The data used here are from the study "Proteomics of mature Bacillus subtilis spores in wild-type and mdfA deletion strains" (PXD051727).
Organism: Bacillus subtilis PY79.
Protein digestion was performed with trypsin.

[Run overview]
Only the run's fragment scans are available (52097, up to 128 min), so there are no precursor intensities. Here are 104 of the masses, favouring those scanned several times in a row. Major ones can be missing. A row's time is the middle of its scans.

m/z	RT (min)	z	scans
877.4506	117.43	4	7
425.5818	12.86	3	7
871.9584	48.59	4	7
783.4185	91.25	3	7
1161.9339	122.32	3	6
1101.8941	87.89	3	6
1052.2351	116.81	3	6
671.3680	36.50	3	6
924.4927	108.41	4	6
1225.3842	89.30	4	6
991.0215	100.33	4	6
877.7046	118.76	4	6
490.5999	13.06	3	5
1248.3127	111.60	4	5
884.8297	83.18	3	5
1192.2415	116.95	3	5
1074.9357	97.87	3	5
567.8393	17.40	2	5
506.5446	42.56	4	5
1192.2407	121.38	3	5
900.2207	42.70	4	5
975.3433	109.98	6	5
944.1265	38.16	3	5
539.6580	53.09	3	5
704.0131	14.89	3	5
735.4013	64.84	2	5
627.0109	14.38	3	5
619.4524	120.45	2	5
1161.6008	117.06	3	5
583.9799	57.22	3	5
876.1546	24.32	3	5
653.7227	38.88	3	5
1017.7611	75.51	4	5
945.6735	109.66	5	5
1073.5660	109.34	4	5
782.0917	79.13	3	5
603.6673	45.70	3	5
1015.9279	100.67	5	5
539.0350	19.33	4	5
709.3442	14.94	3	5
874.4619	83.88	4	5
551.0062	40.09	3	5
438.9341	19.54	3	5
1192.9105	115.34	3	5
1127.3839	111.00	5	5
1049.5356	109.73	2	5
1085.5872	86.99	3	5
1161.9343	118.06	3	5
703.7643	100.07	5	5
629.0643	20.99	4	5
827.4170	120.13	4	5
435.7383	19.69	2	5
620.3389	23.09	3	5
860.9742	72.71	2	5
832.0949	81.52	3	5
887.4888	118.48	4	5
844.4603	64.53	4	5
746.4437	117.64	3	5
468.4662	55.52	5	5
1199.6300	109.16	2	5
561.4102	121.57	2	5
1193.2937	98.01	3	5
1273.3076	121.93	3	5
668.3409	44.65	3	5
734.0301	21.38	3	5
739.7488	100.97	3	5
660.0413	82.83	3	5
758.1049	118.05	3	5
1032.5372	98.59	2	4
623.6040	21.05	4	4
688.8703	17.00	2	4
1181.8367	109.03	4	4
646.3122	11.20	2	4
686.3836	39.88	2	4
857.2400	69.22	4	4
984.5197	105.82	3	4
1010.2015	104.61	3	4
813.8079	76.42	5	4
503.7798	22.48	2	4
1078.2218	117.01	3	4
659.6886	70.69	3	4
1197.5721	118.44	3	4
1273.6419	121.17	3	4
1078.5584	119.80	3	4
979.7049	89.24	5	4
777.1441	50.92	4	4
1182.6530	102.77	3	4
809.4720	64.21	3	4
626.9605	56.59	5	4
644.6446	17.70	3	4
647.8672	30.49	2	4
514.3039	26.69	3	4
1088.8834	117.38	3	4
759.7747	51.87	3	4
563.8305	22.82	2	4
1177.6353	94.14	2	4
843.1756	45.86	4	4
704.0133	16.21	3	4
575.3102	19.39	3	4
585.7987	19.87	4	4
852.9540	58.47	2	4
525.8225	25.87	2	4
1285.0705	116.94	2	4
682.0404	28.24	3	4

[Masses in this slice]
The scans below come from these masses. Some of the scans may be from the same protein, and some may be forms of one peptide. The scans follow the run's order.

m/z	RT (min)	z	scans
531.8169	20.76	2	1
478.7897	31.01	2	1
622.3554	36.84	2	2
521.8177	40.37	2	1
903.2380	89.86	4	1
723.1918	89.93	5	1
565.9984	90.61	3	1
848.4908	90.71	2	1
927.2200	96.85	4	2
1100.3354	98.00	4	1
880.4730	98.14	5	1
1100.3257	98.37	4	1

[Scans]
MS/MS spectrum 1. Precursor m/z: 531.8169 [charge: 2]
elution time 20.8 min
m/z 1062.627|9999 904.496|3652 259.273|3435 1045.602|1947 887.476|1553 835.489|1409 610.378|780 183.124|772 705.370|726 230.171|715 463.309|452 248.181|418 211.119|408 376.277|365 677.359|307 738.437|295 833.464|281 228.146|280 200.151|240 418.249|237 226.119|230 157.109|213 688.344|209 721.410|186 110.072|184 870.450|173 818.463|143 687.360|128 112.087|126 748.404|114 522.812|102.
Fragment annotation: 376.277 (y_1 +K[TMT6plex]); 463.309 (y_2 +S); 610.378 (y_3 +F); 738.437 (y_4 +Q); 835.489 (y_5 +P); 418.249 (y_5++); 228.146 (b_2 +RA); 687.360 (b_6); 721.410 (y_4-NH3); 818.463 (y_5-NH3); 211.119 (b_2-NH3); 200.151 (a_2); 522.812 (parent-H2O++); 1062.627 (parent); 112.087 (R-NH3 immonium); 230.171 (intact tag)
Peptide call: RAPQFSK[TMT6plex] (99%)
Protein: Small ribosomal subunit protein uS9 (rpsI, P21470)

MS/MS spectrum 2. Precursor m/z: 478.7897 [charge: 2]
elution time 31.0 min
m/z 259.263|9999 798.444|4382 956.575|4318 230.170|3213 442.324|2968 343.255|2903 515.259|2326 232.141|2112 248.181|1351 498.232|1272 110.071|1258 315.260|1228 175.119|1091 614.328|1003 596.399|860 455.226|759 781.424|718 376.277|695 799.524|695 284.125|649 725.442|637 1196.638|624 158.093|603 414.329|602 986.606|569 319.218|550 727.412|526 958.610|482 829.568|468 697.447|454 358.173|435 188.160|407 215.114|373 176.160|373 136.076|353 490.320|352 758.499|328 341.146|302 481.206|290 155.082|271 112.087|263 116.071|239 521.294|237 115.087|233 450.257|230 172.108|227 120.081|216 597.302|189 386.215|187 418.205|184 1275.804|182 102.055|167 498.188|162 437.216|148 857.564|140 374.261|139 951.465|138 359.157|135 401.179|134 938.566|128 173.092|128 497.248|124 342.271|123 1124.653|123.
Fragment annotation: 175.119 (y_1 +R); 232.141 (y_2 +G); 418.205 (y_4 +GE); 515.259 (y_5 +P); 614.328 (y_6 +V); 343.255 (b_1 +[TMT6plex]-L); 442.324 (b_2 +V); 596.399 (b_4 +PG); 725.442 (b_5 +E); 158.093 (y_1-NH3); 215.114 (y_2-NH3); 401.179 (y_4-NH3); 497.248 (y_5-H2O); 498.232 (y_5-NH3); 597.302 (y_6-NH3); 315.260 (a_1); 414.329 (a_2); 697.447 (a_5); 956.575 (parent); 284.125 (int. PGE); 341.146 (int. PGEG); 102.055 (E immonium); 112.087 (R-NH3 immonium); 230.170 (intact tag)
Peptide call: [TMT6plex]-LVPGEGR (99%)
Protein: Small ribosomal subunit protein uS9 (rpsI, P21470)

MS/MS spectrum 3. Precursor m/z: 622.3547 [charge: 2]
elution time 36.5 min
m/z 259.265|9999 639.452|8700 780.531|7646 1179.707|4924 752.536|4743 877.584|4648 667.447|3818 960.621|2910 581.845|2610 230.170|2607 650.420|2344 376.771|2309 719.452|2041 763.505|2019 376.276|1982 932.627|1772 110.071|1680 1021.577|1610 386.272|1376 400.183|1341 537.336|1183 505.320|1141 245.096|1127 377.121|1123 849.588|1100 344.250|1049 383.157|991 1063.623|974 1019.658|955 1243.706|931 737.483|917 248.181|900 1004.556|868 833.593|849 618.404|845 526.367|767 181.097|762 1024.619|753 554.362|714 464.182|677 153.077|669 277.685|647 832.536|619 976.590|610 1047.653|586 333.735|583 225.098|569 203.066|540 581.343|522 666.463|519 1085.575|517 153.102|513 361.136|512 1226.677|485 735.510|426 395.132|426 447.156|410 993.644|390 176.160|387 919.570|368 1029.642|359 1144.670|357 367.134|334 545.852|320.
Fragment annotation: 464.182 (y_4); 386.272 (b_1 +[TMT6plex]-R); 554.362 (b_3 +PA); 667.447 (b_4 +I); 780.531 (b_5 +L); 877.584 (b_6 +P); 1024.619 (b_7 +M[Oxidation]); 203.066 (y_2-NH3); 400.183 (y_4-CH4SO); 447.156 (y_4-NH3); 537.336 (b_3-NH3); 650.420 (b_4-NH3); 763.505 (b_5-NH3); 960.621 (b_7-CH4SO); 1047.653 (b_8-CH4SO); 526.367 (a_3); 639.452 (a_4); 752.536 (a_5); 849.588 (a_6); 1243.706 (parent); 230.170 (intact tag)
Peptide call: [TMT6plex]-RPAILPM[Oxidation]SN (99%)
Protein: NAD-dependent malic enzyme 3 (malS, O34389)

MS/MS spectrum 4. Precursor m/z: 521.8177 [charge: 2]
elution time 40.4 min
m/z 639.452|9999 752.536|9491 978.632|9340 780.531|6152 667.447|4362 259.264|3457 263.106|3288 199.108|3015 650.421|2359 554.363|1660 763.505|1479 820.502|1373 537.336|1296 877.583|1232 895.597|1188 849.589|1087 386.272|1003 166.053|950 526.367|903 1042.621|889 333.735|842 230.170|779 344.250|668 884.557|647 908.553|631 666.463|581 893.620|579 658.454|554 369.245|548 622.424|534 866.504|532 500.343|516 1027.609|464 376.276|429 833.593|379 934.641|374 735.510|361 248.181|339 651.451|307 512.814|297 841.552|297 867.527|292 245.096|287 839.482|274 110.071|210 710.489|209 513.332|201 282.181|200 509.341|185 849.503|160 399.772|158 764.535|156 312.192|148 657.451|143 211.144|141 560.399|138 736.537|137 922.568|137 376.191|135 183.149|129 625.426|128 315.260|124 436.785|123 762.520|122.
Relative to scan 3, the neutral mass is about 201.07 Da lighter. Shared peaks include scan 3's b_1, b_3, b_4, b_5 and b_6. Shifted by that mass: that scan's y_4 to 263.106 (y_2 here).
Fragment annotation: 166.053 (y_1 +M[Oxidation]); 263.106 (y_2 +P); 376.191 (y_3 +L); 386.272 (b_1 +[TMT6plex]-R); 554.363 (b_3 +PA); 667.447 (b_4 +I); 780.531 (b_5 +L); 877.583 (b_6 +P); 199.108 (y_2-CH4SO); 245.096 (y_2-H2O); 312.192 (y_3-CH4SO); 537.336 (b_3-NH3); 650.421 (b_4-NH3); 762.520 (b_5-H2O); 763.505 (b_5-NH3); 526.367 (a_3); 639.452 (a_4); 752.536 (a_5); 849.589 (a_6); 512.814 (parent-H2O++); 282.181 (int. PAI); 230.170 (intact tag)
Peptide call: [TMT6plex]-RPAILPM[Oxidation] (98%)
Protein: NAD-dependent malic enzyme 3 (malS, O34389)

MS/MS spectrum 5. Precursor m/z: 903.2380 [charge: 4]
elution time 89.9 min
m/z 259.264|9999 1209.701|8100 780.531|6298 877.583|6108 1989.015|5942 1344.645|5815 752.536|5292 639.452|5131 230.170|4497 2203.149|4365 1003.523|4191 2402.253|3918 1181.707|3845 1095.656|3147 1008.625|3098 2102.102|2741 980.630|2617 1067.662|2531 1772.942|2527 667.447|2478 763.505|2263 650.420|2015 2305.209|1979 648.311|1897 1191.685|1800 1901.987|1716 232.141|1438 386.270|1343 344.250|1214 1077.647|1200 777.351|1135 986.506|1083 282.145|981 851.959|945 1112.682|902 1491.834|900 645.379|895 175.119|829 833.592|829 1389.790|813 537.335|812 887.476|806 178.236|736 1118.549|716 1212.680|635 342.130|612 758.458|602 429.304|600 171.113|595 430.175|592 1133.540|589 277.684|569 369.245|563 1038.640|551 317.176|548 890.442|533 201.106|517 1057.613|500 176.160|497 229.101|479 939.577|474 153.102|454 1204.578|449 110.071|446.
Compared with scan 3, the neutral mass is about 2366.23 Da heavier. The peaks in common include that scan's b_1, b_4, b_5 and b_6.
Fragment annotation: 175.119 (y_1 +R); 232.141 (y_2 +G); 648.311 (y_5 +WTE); 777.351 (y_6 +E); 890.442 (y_7 +I); 1003.523 (y_8 +L); 1118.549 (y_9 +D); 1344.645 (y_11 +PE); 1772.942 (y_13 +AK[TMT6plex]); 1901.987 (y_14 +E); 1989.015 (y_15 +S); 2102.102 (y_16 +L); 2203.149 (y_17 +T); 386.270 (b_1 +[TMT6plex]-R); 277.684 (b_3++ +PA); 667.447 (b_4 +I); 780.531 (b_5 +L); 877.583 (b_6 +P); 1008.625 (b_7 +M); 1095.656 (b_8 +S); 1209.701 (b_9 +N); 537.335 (b_3-NH3); 650.420 (b_4-NH3); 763.505 (b_5-NH3); 1077.647 (b_8-H2O); 1191.685 (b_9-H2O); 1389.790 (b_11-H2O); 1491.834 (b_12-NH3); 639.452 (a_4); 752.536 (a_5); 980.630 (a_7); 1067.662 (a_8); 1181.707 (a_9); 201.106 (int. PM-CO); 229.101 (int. PM); 342.130 (int. PED); 429.304 (int. AK[TMT6plex]); 430.175 (int. PMSN); 645.379 (int. SEAK[TMT6plex]); 230.170 (intact tag)
Peptide call: [TMT6plex]-RPAILPMSNPTTLSEAK[TMT6plex]PEDLIEWTEGR (99%)
Protein: NAD-dependent malic enzyme 3 (malS, O34389)

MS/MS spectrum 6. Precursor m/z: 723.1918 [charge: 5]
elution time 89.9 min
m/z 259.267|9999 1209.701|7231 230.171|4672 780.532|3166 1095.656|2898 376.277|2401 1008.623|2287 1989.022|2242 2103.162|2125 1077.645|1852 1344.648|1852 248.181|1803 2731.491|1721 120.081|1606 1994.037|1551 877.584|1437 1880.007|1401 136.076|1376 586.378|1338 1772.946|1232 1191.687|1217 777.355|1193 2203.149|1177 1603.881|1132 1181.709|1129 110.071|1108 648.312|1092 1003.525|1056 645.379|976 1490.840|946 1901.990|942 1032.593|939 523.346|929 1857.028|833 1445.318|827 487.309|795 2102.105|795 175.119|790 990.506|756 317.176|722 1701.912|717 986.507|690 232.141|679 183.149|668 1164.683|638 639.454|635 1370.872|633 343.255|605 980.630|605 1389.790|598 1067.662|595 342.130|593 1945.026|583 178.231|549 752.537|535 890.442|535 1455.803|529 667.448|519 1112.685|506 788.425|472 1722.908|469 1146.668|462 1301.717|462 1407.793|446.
Fragment annotation: 175.119 (y_1 +R); 232.141 (y_2 +G); 648.312 (y_5 +WTE); 777.355 (y_6 +E); 890.442 (y_7 +I); 1003.525 (y_8 +L); 1344.648 (y_11 +PED); 1701.912 (y_12 +K[TMT6plex]); 1772.946 (y_13 +A); 1901.990 (y_14 +E); 1989.022 (y_15 +S); 2102.105 (y_16 +L); 2203.149 (y_17 +T); 667.448 (b_4); 780.532 (b_5 +L); 877.584 (b_6 +P); 1008.623 (b_7 +M); 1095.656 (b_8 +S); 1209.701 (b_9 +N); 1407.793 (b_11 +PT); 1077.645 (b_8-H2O); 1191.687 (b_9-H2O); 1389.790 (b_11-H2O); 1490.840 (b_12-H2O); 639.454 (a_4); 752.537 (a_5); 980.630 (a_7); 1067.662 (a_8); 1181.709 (a_9); 342.130 (int. PED); 645.379 (int. SEAK[TMT6plex]); 230.171 (intact tag)
Peptide call: [TMT6plex]-RPAILPMSNPTTLSEAK[TMT6plex]PEDLIEWTEGR via the M+2 peak (99%)
Protein: NAD-dependent malic enzyme 3 (malS, O34389)

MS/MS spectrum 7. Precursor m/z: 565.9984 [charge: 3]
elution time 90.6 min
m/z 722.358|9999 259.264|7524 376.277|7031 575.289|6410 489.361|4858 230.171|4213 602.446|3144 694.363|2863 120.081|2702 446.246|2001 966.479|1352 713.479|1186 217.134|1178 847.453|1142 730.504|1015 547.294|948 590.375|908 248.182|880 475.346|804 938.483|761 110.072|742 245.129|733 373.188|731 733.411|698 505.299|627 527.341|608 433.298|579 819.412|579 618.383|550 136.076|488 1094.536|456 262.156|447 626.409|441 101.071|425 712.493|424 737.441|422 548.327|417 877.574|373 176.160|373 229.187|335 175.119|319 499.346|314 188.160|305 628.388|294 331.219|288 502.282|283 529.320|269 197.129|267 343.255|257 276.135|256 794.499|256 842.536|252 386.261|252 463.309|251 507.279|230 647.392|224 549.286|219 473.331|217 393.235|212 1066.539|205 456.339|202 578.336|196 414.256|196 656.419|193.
Fragment annotation: 376.277 (y_1 +K[TMT6plex]); 489.361 (y_2 +I); 602.446 (y_3 +L); 730.504 (y_4 +Q); 877.574 (y_5 +F); 331.219 (b_1 +[TMT6plex]-T); 446.246 (b_2 +D); 575.289 (b_3 +E); 722.358 (b_4 +F); 819.412 (b_5 +P); 966.479 (b_6 +F); 1094.536 (b_7 +Q); 712.493 (y_4-H2O); 713.479 (y_4-NH3); 547.294 (a_3); 694.363 (a_4); 938.483 (a_6); 1066.539 (a_7); 217.134 (int. FP-CO); 245.129 (int. FP); 276.135 (int. FQ); 373.188 (int. PFQ); 101.071 (Q immonium); 120.081 (F immonium); 230.171 (intact tag)
Peptide call: [TMT6plex]-TDEFPFQLIK[TMT6plex] (99%)
Protein: Acyl-CoA dehydrogenase (mmgC, P45857)

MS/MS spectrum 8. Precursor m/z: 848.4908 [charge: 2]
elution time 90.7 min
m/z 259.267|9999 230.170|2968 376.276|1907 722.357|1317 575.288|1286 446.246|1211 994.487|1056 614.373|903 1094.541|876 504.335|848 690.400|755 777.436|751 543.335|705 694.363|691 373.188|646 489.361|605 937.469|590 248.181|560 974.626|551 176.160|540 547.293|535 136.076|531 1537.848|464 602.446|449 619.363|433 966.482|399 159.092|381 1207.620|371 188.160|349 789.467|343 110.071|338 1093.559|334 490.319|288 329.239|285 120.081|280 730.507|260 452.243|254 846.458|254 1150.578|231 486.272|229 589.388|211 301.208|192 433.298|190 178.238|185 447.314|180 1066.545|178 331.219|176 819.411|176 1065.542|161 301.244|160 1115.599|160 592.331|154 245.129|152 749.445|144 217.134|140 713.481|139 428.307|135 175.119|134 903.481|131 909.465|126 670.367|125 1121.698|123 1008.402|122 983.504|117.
The same neutral mass as scan 7, in a different charge state and at about the same time. The peaks in common include that scan's b_4, b_5, b_6, b_7, y_1, y_2, y_3 and y_4.
Fragment annotation: 376.276 (y_1 +K[TMT6plex]); 489.361 (y_2 +I); 602.446 (y_3 +L); 730.507 (y_4 +Q); 974.626 (y_6 +PF); 1121.698 (y_7 +F); 331.219 (b_1 +[TMT6plex]-T); 446.246 (b_2 +D); 575.288 (b_3 +E); 722.357 (b_4 +F); 819.411 (b_5 +P); 966.482 (b_6 +F); 1094.541 (b_7 +Q); 1207.620 (b_8 +L); 713.481 (y_4-NH3); 547.293 (a_3); 694.363 (a_4); 1066.545 (a_7); 373.188 (int. PFQ); 486.272 (int. PFQL); 120.081 (F immonium); 230.170 (intact tag)
Peptide call: [TMT6plex]-TDEFPFQLIK[TMT6plex] (99%)
Protein: Acyl-CoA dehydrogenase (mmgC, P45857)
Probable co-eluting peptide: [TMT6plex]-VVDAYC[Carbamidomethyl]GVGTIGM[Oxidation]WVADGAK[TMT6plex] [z=3] - 428.307 (b_2); 447.314 (y_2); 504.335 (y_3); 543.335 (b_3); 614.373 (b_4); 619.363 (y_4); 690.400 (y_5); 777.436 (b_5); 789.467 (y_6); 937.469 (b_6); 994.487 (b_7); 1093.559 (b_8); 1150.578 (b_9)

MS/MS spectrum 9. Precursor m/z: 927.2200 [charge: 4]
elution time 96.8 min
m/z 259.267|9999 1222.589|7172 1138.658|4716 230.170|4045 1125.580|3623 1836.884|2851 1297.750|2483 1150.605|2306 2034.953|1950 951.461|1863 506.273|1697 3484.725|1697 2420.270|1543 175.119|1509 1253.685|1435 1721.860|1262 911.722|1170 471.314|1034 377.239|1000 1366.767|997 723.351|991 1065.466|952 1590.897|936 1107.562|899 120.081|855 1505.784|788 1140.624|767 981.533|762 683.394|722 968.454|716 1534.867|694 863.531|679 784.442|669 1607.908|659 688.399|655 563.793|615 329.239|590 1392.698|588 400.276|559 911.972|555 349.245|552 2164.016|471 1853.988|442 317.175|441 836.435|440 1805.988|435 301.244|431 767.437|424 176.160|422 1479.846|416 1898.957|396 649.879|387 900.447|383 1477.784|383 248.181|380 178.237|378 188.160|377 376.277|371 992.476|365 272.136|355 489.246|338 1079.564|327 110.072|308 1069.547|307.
Fragment annotation: 175.119 (y_1 +R); 506.273 (y_4 +PYA); 863.531 (y_5 +K[TMT6plex]); 1138.658 (y_7 +FQ); 1253.685 (y_8 +D); 1366.767 (y_9 +L); 1479.846 (y_10 +L); 1607.908 (y_11 +Q); 377.239 (b_1 +[TMT6plex]-F); 723.351 (b_3 +WC[Carbamidomethyl]); 836.435 (b_4 +I); 951.461 (b_5 +D); 1107.562 (b_6 +R); 1222.589 (b_7 +N[Deamidated]); 1392.698 (b_9 +GL); 1505.784 (b_10 +L); 1721.860 (b_12 +TD); 1836.884 (b_13 +D); 489.246 (y_4-NH3); 1590.897 (y_11-NH3); 1805.988 (y_13-CH4SO); 2420.270 (y_19-CH4SO); 2034.953 (b_15-CH4SO); 349.245 (a_1); 1079.564 (a_6); 1477.784 (a_10); 272.136 (int. DR); 120.081 (F immonium); 230.170 (intact tag)
Peptide call: [TMT6plex]-FWC[Carbamidomethyl]IDRN[Deamidated]GLLTDDM[Oxidation]DQLLDFQK[TMT6plex]PYAR (98%)
Protein: NAD-dependent malic enzyme 3 (malS, O34389)

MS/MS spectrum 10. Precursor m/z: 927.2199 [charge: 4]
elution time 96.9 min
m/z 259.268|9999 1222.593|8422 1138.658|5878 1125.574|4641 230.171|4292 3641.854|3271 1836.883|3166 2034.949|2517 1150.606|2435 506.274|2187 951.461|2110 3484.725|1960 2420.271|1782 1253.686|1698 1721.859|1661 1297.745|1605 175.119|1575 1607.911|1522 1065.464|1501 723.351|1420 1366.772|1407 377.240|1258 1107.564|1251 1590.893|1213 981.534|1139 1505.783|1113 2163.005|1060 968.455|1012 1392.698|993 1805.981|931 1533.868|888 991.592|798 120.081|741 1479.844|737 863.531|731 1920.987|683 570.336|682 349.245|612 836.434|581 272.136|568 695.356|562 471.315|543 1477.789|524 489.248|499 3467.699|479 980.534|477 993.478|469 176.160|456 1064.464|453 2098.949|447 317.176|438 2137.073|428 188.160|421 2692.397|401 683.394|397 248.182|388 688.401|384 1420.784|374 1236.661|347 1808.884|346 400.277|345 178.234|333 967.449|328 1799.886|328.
The same precursor as scan 9 and at about the same time. The peaks in common include that scan's y_1, y_4, y_5, y_7, y_8, y_9, y_10 and y_11.
Fragment annotation: 175.119 (y_1 +R); 506.274 (y_4 +PYA); 863.531 (y_5 +K[TMT6plex]); 991.592 (y_6 +Q); 1138.658 (y_7 +F); 1253.686 (y_8 +D); 1366.772 (y_9 +L); 1479.844 (y_10 +L); 1607.911 (y_11 +Q); 377.240 (b_1 +[TMT6plex]-F); 723.351 (b_3 +WC[Carbamidomethyl]); 836.434 (b_4 +I); 951.461 (b_5 +D); 1107.564 (b_6 +R); 1222.593 (b_7 +N[Deamidated]); 1392.698 (b_9 +GL); 1505.783 (b_10 +L); 1721.859 (b_12 +TD); 1836.883 (b_13 +D); 2098.949 (b_15 +M[Oxidation]D); 489.248 (y_4-NH3); 1236.661 (y_8-NH3); 1590.893 (y_11-NH3); 1805.981 (y_13-CH4SO); 2137.073 (y_16-CH4SO); 2420.271 (y_19-CH4SO); 2034.949 (b_15-CH4SO); 2163.005 (b_16-CH4SO); 349.245 (a_1); 695.356 (a_3); 1477.789 (a_10); 1808.884 (a_13); 272.136 (int. DR); 120.081 (F immonium); 230.171 (intact tag)
Peptide call: [TMT6plex]-FWC[Carbamidomethyl]IDRN[Deamidated]GLLTDDM[Oxidation]DQLLDFQK[TMT6plex]PYAR (98%)
Protein: NAD-dependent malic enzyme 3 (malS, O34389)

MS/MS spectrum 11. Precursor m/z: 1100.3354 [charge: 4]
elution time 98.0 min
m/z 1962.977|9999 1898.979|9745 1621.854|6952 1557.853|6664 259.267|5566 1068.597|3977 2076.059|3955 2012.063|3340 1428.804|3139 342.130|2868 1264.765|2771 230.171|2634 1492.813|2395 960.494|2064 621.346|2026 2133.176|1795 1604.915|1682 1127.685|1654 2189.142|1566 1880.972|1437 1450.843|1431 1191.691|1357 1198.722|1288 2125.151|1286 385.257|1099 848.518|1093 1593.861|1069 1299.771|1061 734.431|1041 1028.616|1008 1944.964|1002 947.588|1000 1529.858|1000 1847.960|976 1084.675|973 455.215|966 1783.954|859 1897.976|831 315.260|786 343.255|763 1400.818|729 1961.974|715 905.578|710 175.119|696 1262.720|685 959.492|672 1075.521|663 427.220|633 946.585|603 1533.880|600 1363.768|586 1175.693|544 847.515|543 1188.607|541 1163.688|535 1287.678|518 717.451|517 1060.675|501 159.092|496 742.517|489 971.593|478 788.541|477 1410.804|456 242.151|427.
Fragment annotation: 175.119 (y_1 +R); 385.257 (y_3 +PI); 742.517 (y_4 +K[TMT6plex]); 905.578 (y_5 +Y); 1264.765 (y_8 +YPV); 1450.843 (y_9 +W); 1783.954 (y_12 +DAM[Oxidation]); 1191.691 (b_7); 1262.720 (b_8 +A); 1363.768 (b_9 +T); 1492.813 (b_10 +E); 1621.854 (b_11 +E); 1847.960 (b_13 +PE); 1962.977 (b_14 +D); 2076.059 (b_15 +I); 2189.142 (b_16 +I); 1084.675 (y_7-NH3); 1533.880 (y_10-CH4SO); 1604.915 (y_11-CH4SO); 971.593 (b_5-CH4SO); 1028.616 (b_6-CH4SO); 1127.685 (b_7-CH4SO); 1198.722 (b_8-CH4SO); 1299.771 (b_9-CH4SO); 1428.804 (b_10-CH4SO); 1557.853 (b_11-CH4SO); 1898.979 (b_14-CH4SO); 1944.964 (b_14-H2O); 2012.063 (b_15-CH4SO); 2125.151 (b_16-CH4SO); 1163.688 (a_7); 1593.861 (a_11); 342.130 (int. PED); 455.215 (int. PEDI); 717.451 (int. PVYK[TMT6plex]); 159.092 (W immonium); 230.171 (intact tag)
Peptide call: [TMT6plex]-TAM[Oxidation]K[TMT6plex]EGVATEEPEDIIQAVQDAM[Oxidation]WYPVYK[TMT6plex]PIR (99%)
Protein: NAD-dependent malic enzyme 3 (malS, O34389)

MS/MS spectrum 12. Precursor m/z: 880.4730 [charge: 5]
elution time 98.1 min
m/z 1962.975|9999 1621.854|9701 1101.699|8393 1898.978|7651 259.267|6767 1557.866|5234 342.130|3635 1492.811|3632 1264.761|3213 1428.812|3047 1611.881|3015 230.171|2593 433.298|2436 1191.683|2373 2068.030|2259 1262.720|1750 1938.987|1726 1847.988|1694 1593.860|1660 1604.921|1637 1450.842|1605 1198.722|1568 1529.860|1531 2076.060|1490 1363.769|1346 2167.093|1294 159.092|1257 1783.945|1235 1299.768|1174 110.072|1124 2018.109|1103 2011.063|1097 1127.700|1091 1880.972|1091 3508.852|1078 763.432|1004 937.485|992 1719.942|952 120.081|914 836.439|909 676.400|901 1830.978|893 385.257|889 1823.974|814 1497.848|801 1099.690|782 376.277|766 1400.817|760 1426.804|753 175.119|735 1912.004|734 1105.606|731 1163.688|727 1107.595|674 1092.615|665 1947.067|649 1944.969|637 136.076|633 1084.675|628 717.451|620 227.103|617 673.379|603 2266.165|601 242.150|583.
The same neutral mass as scan 11, at another charge and at about the same time. Recurring here: scan 11's b_11, b_14, b_15, y_1, y_3, y_8, y_9 and y_12.
Fragment annotation: 175.119 (y_1 +R); 385.257 (y_3 +PI); 1101.699 (y_7); 1264.761 (y_8 +Y); 1450.842 (y_9 +W); 1783.945 (y_12 +DAM[Oxidation]); 1912.004 (y_13 +Q); 2011.063 (y_14 +V); 1092.615 (b_6); 1191.683 (b_7 +V); 1262.720 (b_8 +A); 1363.769 (b_9 +T); 1492.811 (b_10 +E); 1621.854 (b_11 +E); 1962.975 (b_14 +PED); 2076.060 (b_15 +I); 1084.675 (y_7-NH3); 1604.921 (y_11-CH4SO); 1719.942 (y_12-CH4SO); 1947.067 (y_14-CH4SO); 2018.109 (y_15-CH4SO); 1198.722 (b_8-CH4SO); 1299.768 (b_9-CH4SO); 673.379 (b_9-H2O++); 1428.812 (b_10-CH4SO); 1898.978 (b_14-CH4SO); 1944.969 (b_14-H2O); 1163.688 (a_7); 1593.860 (a_11); 227.103 (int. EP); 242.150 (int. IQ); 342.130 (int. PED); 717.451 (int. PVYK[TMT6plex]); 136.076 (Y immonium); 159.092 (W immonium); 230.171 (intact tag)
Peptide call: [TMT6plex]-TAM[Oxidation]K[TMT6plex]EGVATEEPEDIIQAVQDAM[Oxidation]WYPVYK[TMT6plex]PIR (90%)
Protein: NAD-dependent malic enzyme 3 (malS, O34389)

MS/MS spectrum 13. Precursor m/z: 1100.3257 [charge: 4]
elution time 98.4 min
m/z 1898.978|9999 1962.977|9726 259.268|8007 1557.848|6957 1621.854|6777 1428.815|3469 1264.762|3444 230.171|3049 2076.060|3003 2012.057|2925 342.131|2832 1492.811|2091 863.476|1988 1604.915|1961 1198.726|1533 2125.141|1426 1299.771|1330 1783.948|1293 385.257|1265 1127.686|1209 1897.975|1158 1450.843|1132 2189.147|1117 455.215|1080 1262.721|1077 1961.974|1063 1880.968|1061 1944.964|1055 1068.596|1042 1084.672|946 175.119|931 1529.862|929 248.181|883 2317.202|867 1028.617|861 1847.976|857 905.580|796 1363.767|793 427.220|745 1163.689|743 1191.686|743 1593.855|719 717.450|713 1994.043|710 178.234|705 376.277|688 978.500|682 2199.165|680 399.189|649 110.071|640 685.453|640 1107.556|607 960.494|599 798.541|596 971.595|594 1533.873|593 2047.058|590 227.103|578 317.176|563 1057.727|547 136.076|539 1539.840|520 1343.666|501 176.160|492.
The same precursor as scan 11 and at about the same time. The peaks in common include that scan's b_15, b_16, y_1, y_3, y_5, y_8, y_9 and y_12.
Fragment annotation: 175.119 (y_1 +R); 385.257 (y_3 +PI); 905.580 (y_5 +YK[TMT6plex]); 1264.762 (y_8 +YPV); 1450.843 (y_9 +W); 1783.948 (y_12 +DAM[Oxidation]); 1191.686 (b_7); 1262.721 (b_8 +A); 1363.767 (b_9 +T); 1492.811 (b_10 +E); 1621.854 (b_11 +E); 1962.977 (b_14 +PED); 2076.060 (b_15 +I); 2189.147 (b_16 +I); 2317.202 (b_17 +Q); 1084.672 (y_7-NH3); 1533.873 (y_10-CH4SO); 1604.915 (y_11-CH4SO); 1994.043 (y_14-NH3); 971.595 (b_5-CH4SO); 1028.617 (b_6-CH4SO); 1127.686 (b_7-CH4SO); 1198.726 (b_8-CH4SO); 1299.771 (b_9-CH4SO); 1428.815 (b_10-CH4SO); 1557.848 (b_11-CH4SO); 1898.978 (b_14-CH4SO); 1944.964 (b_14-H2O); 2012.057 (b_15-CH4SO); 2125.141 (b_16-CH4SO); 2047.058 (b_30-H2O++); 1163.689 (a_7); 1593.855 (a_11); 342.131 (int. PED); 455.215 (int. PEDI); 717.450 (int. PVYK[TMT6plex]); 136.076 (Y immonium); 230.171 (intact tag)
Peptide call: [TMT6plex]-TAM[Oxidation]K[TMT6plex]EGVATEEPEDIIQAVQDAM[Oxidation]WYPVYK[TMT6plex]PIR (99%)
Protein: NAD-dependent malic enzyme 3 (malS, O34389)

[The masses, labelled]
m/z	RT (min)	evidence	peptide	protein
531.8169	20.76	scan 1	RAPQFSK[TMT6plex]	rpsI
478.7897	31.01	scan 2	[TMT6plex]-LVPGEGR	rpsI
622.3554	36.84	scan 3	[TMT6plex]-RPAILPM[Oxidation]SN	malS
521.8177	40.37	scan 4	[TMT6plex]-RPAILPM[Oxidation]	malS
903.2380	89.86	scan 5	[TMT6plex]-RPAILPMSNPTTLSEAK[TMT6plex]PEDLIEWTEGR	malS
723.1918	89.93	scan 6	[TMT6plex]-RPAILPMSNPTTLSEAK[TMT6plex]PEDLIEWTEGR via the M+2 peak	malS
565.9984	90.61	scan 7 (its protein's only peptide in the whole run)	[TMT6plex]-TDEFPFQLIK[TMT6plex]	mmgC (rests on one peptide)
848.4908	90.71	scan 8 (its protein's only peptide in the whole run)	[TMT6plex]-TDEFPFQLIK[TMT6plex]	mmgC (rests on one peptide)
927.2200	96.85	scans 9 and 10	[TMT6plex]-FWC[Carbamidomethyl]IDRN[Deamidated]GLLTDDM[Oxidation]DQLLDFQK[TMT6plex]PYAR	malS
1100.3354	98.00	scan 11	[TMT6plex]-TAM[Oxidation]K[TMT6plex]EGVATEEPEDIIQAVQDAM[Oxidation]WYPVYK[TMT6plex]PIR	malS
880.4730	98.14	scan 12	[TMT6plex]-TAM[Oxidation]K[TMT6plex]EGVATEEPEDIIQAVQDAM[Oxidation]WYPVYK[TMT6plex]PIR	malS
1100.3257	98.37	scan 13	[TMT6plex]-TAM[Oxidation]K[TMT6plex]EGVATEEPEDIIQAVQDAM[Oxidation]WYPVYK[TMT6plex]PIR	malS

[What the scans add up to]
- Scans 1 and 2: 2 peptides of Small ribosomal subunit protein uS9 (rpsI, P21470). These scans cover residues 21-27 and 123-129 of its 130 residues.
- Scans 3, 4, 5, 6, 9, 10, 11, 12 and 13: 5 peptides of NAD-dependent malic enzyme 3 (malS, O34389). These scans cover residues 335-360, 415-442 and 533-564 of its 566 residues.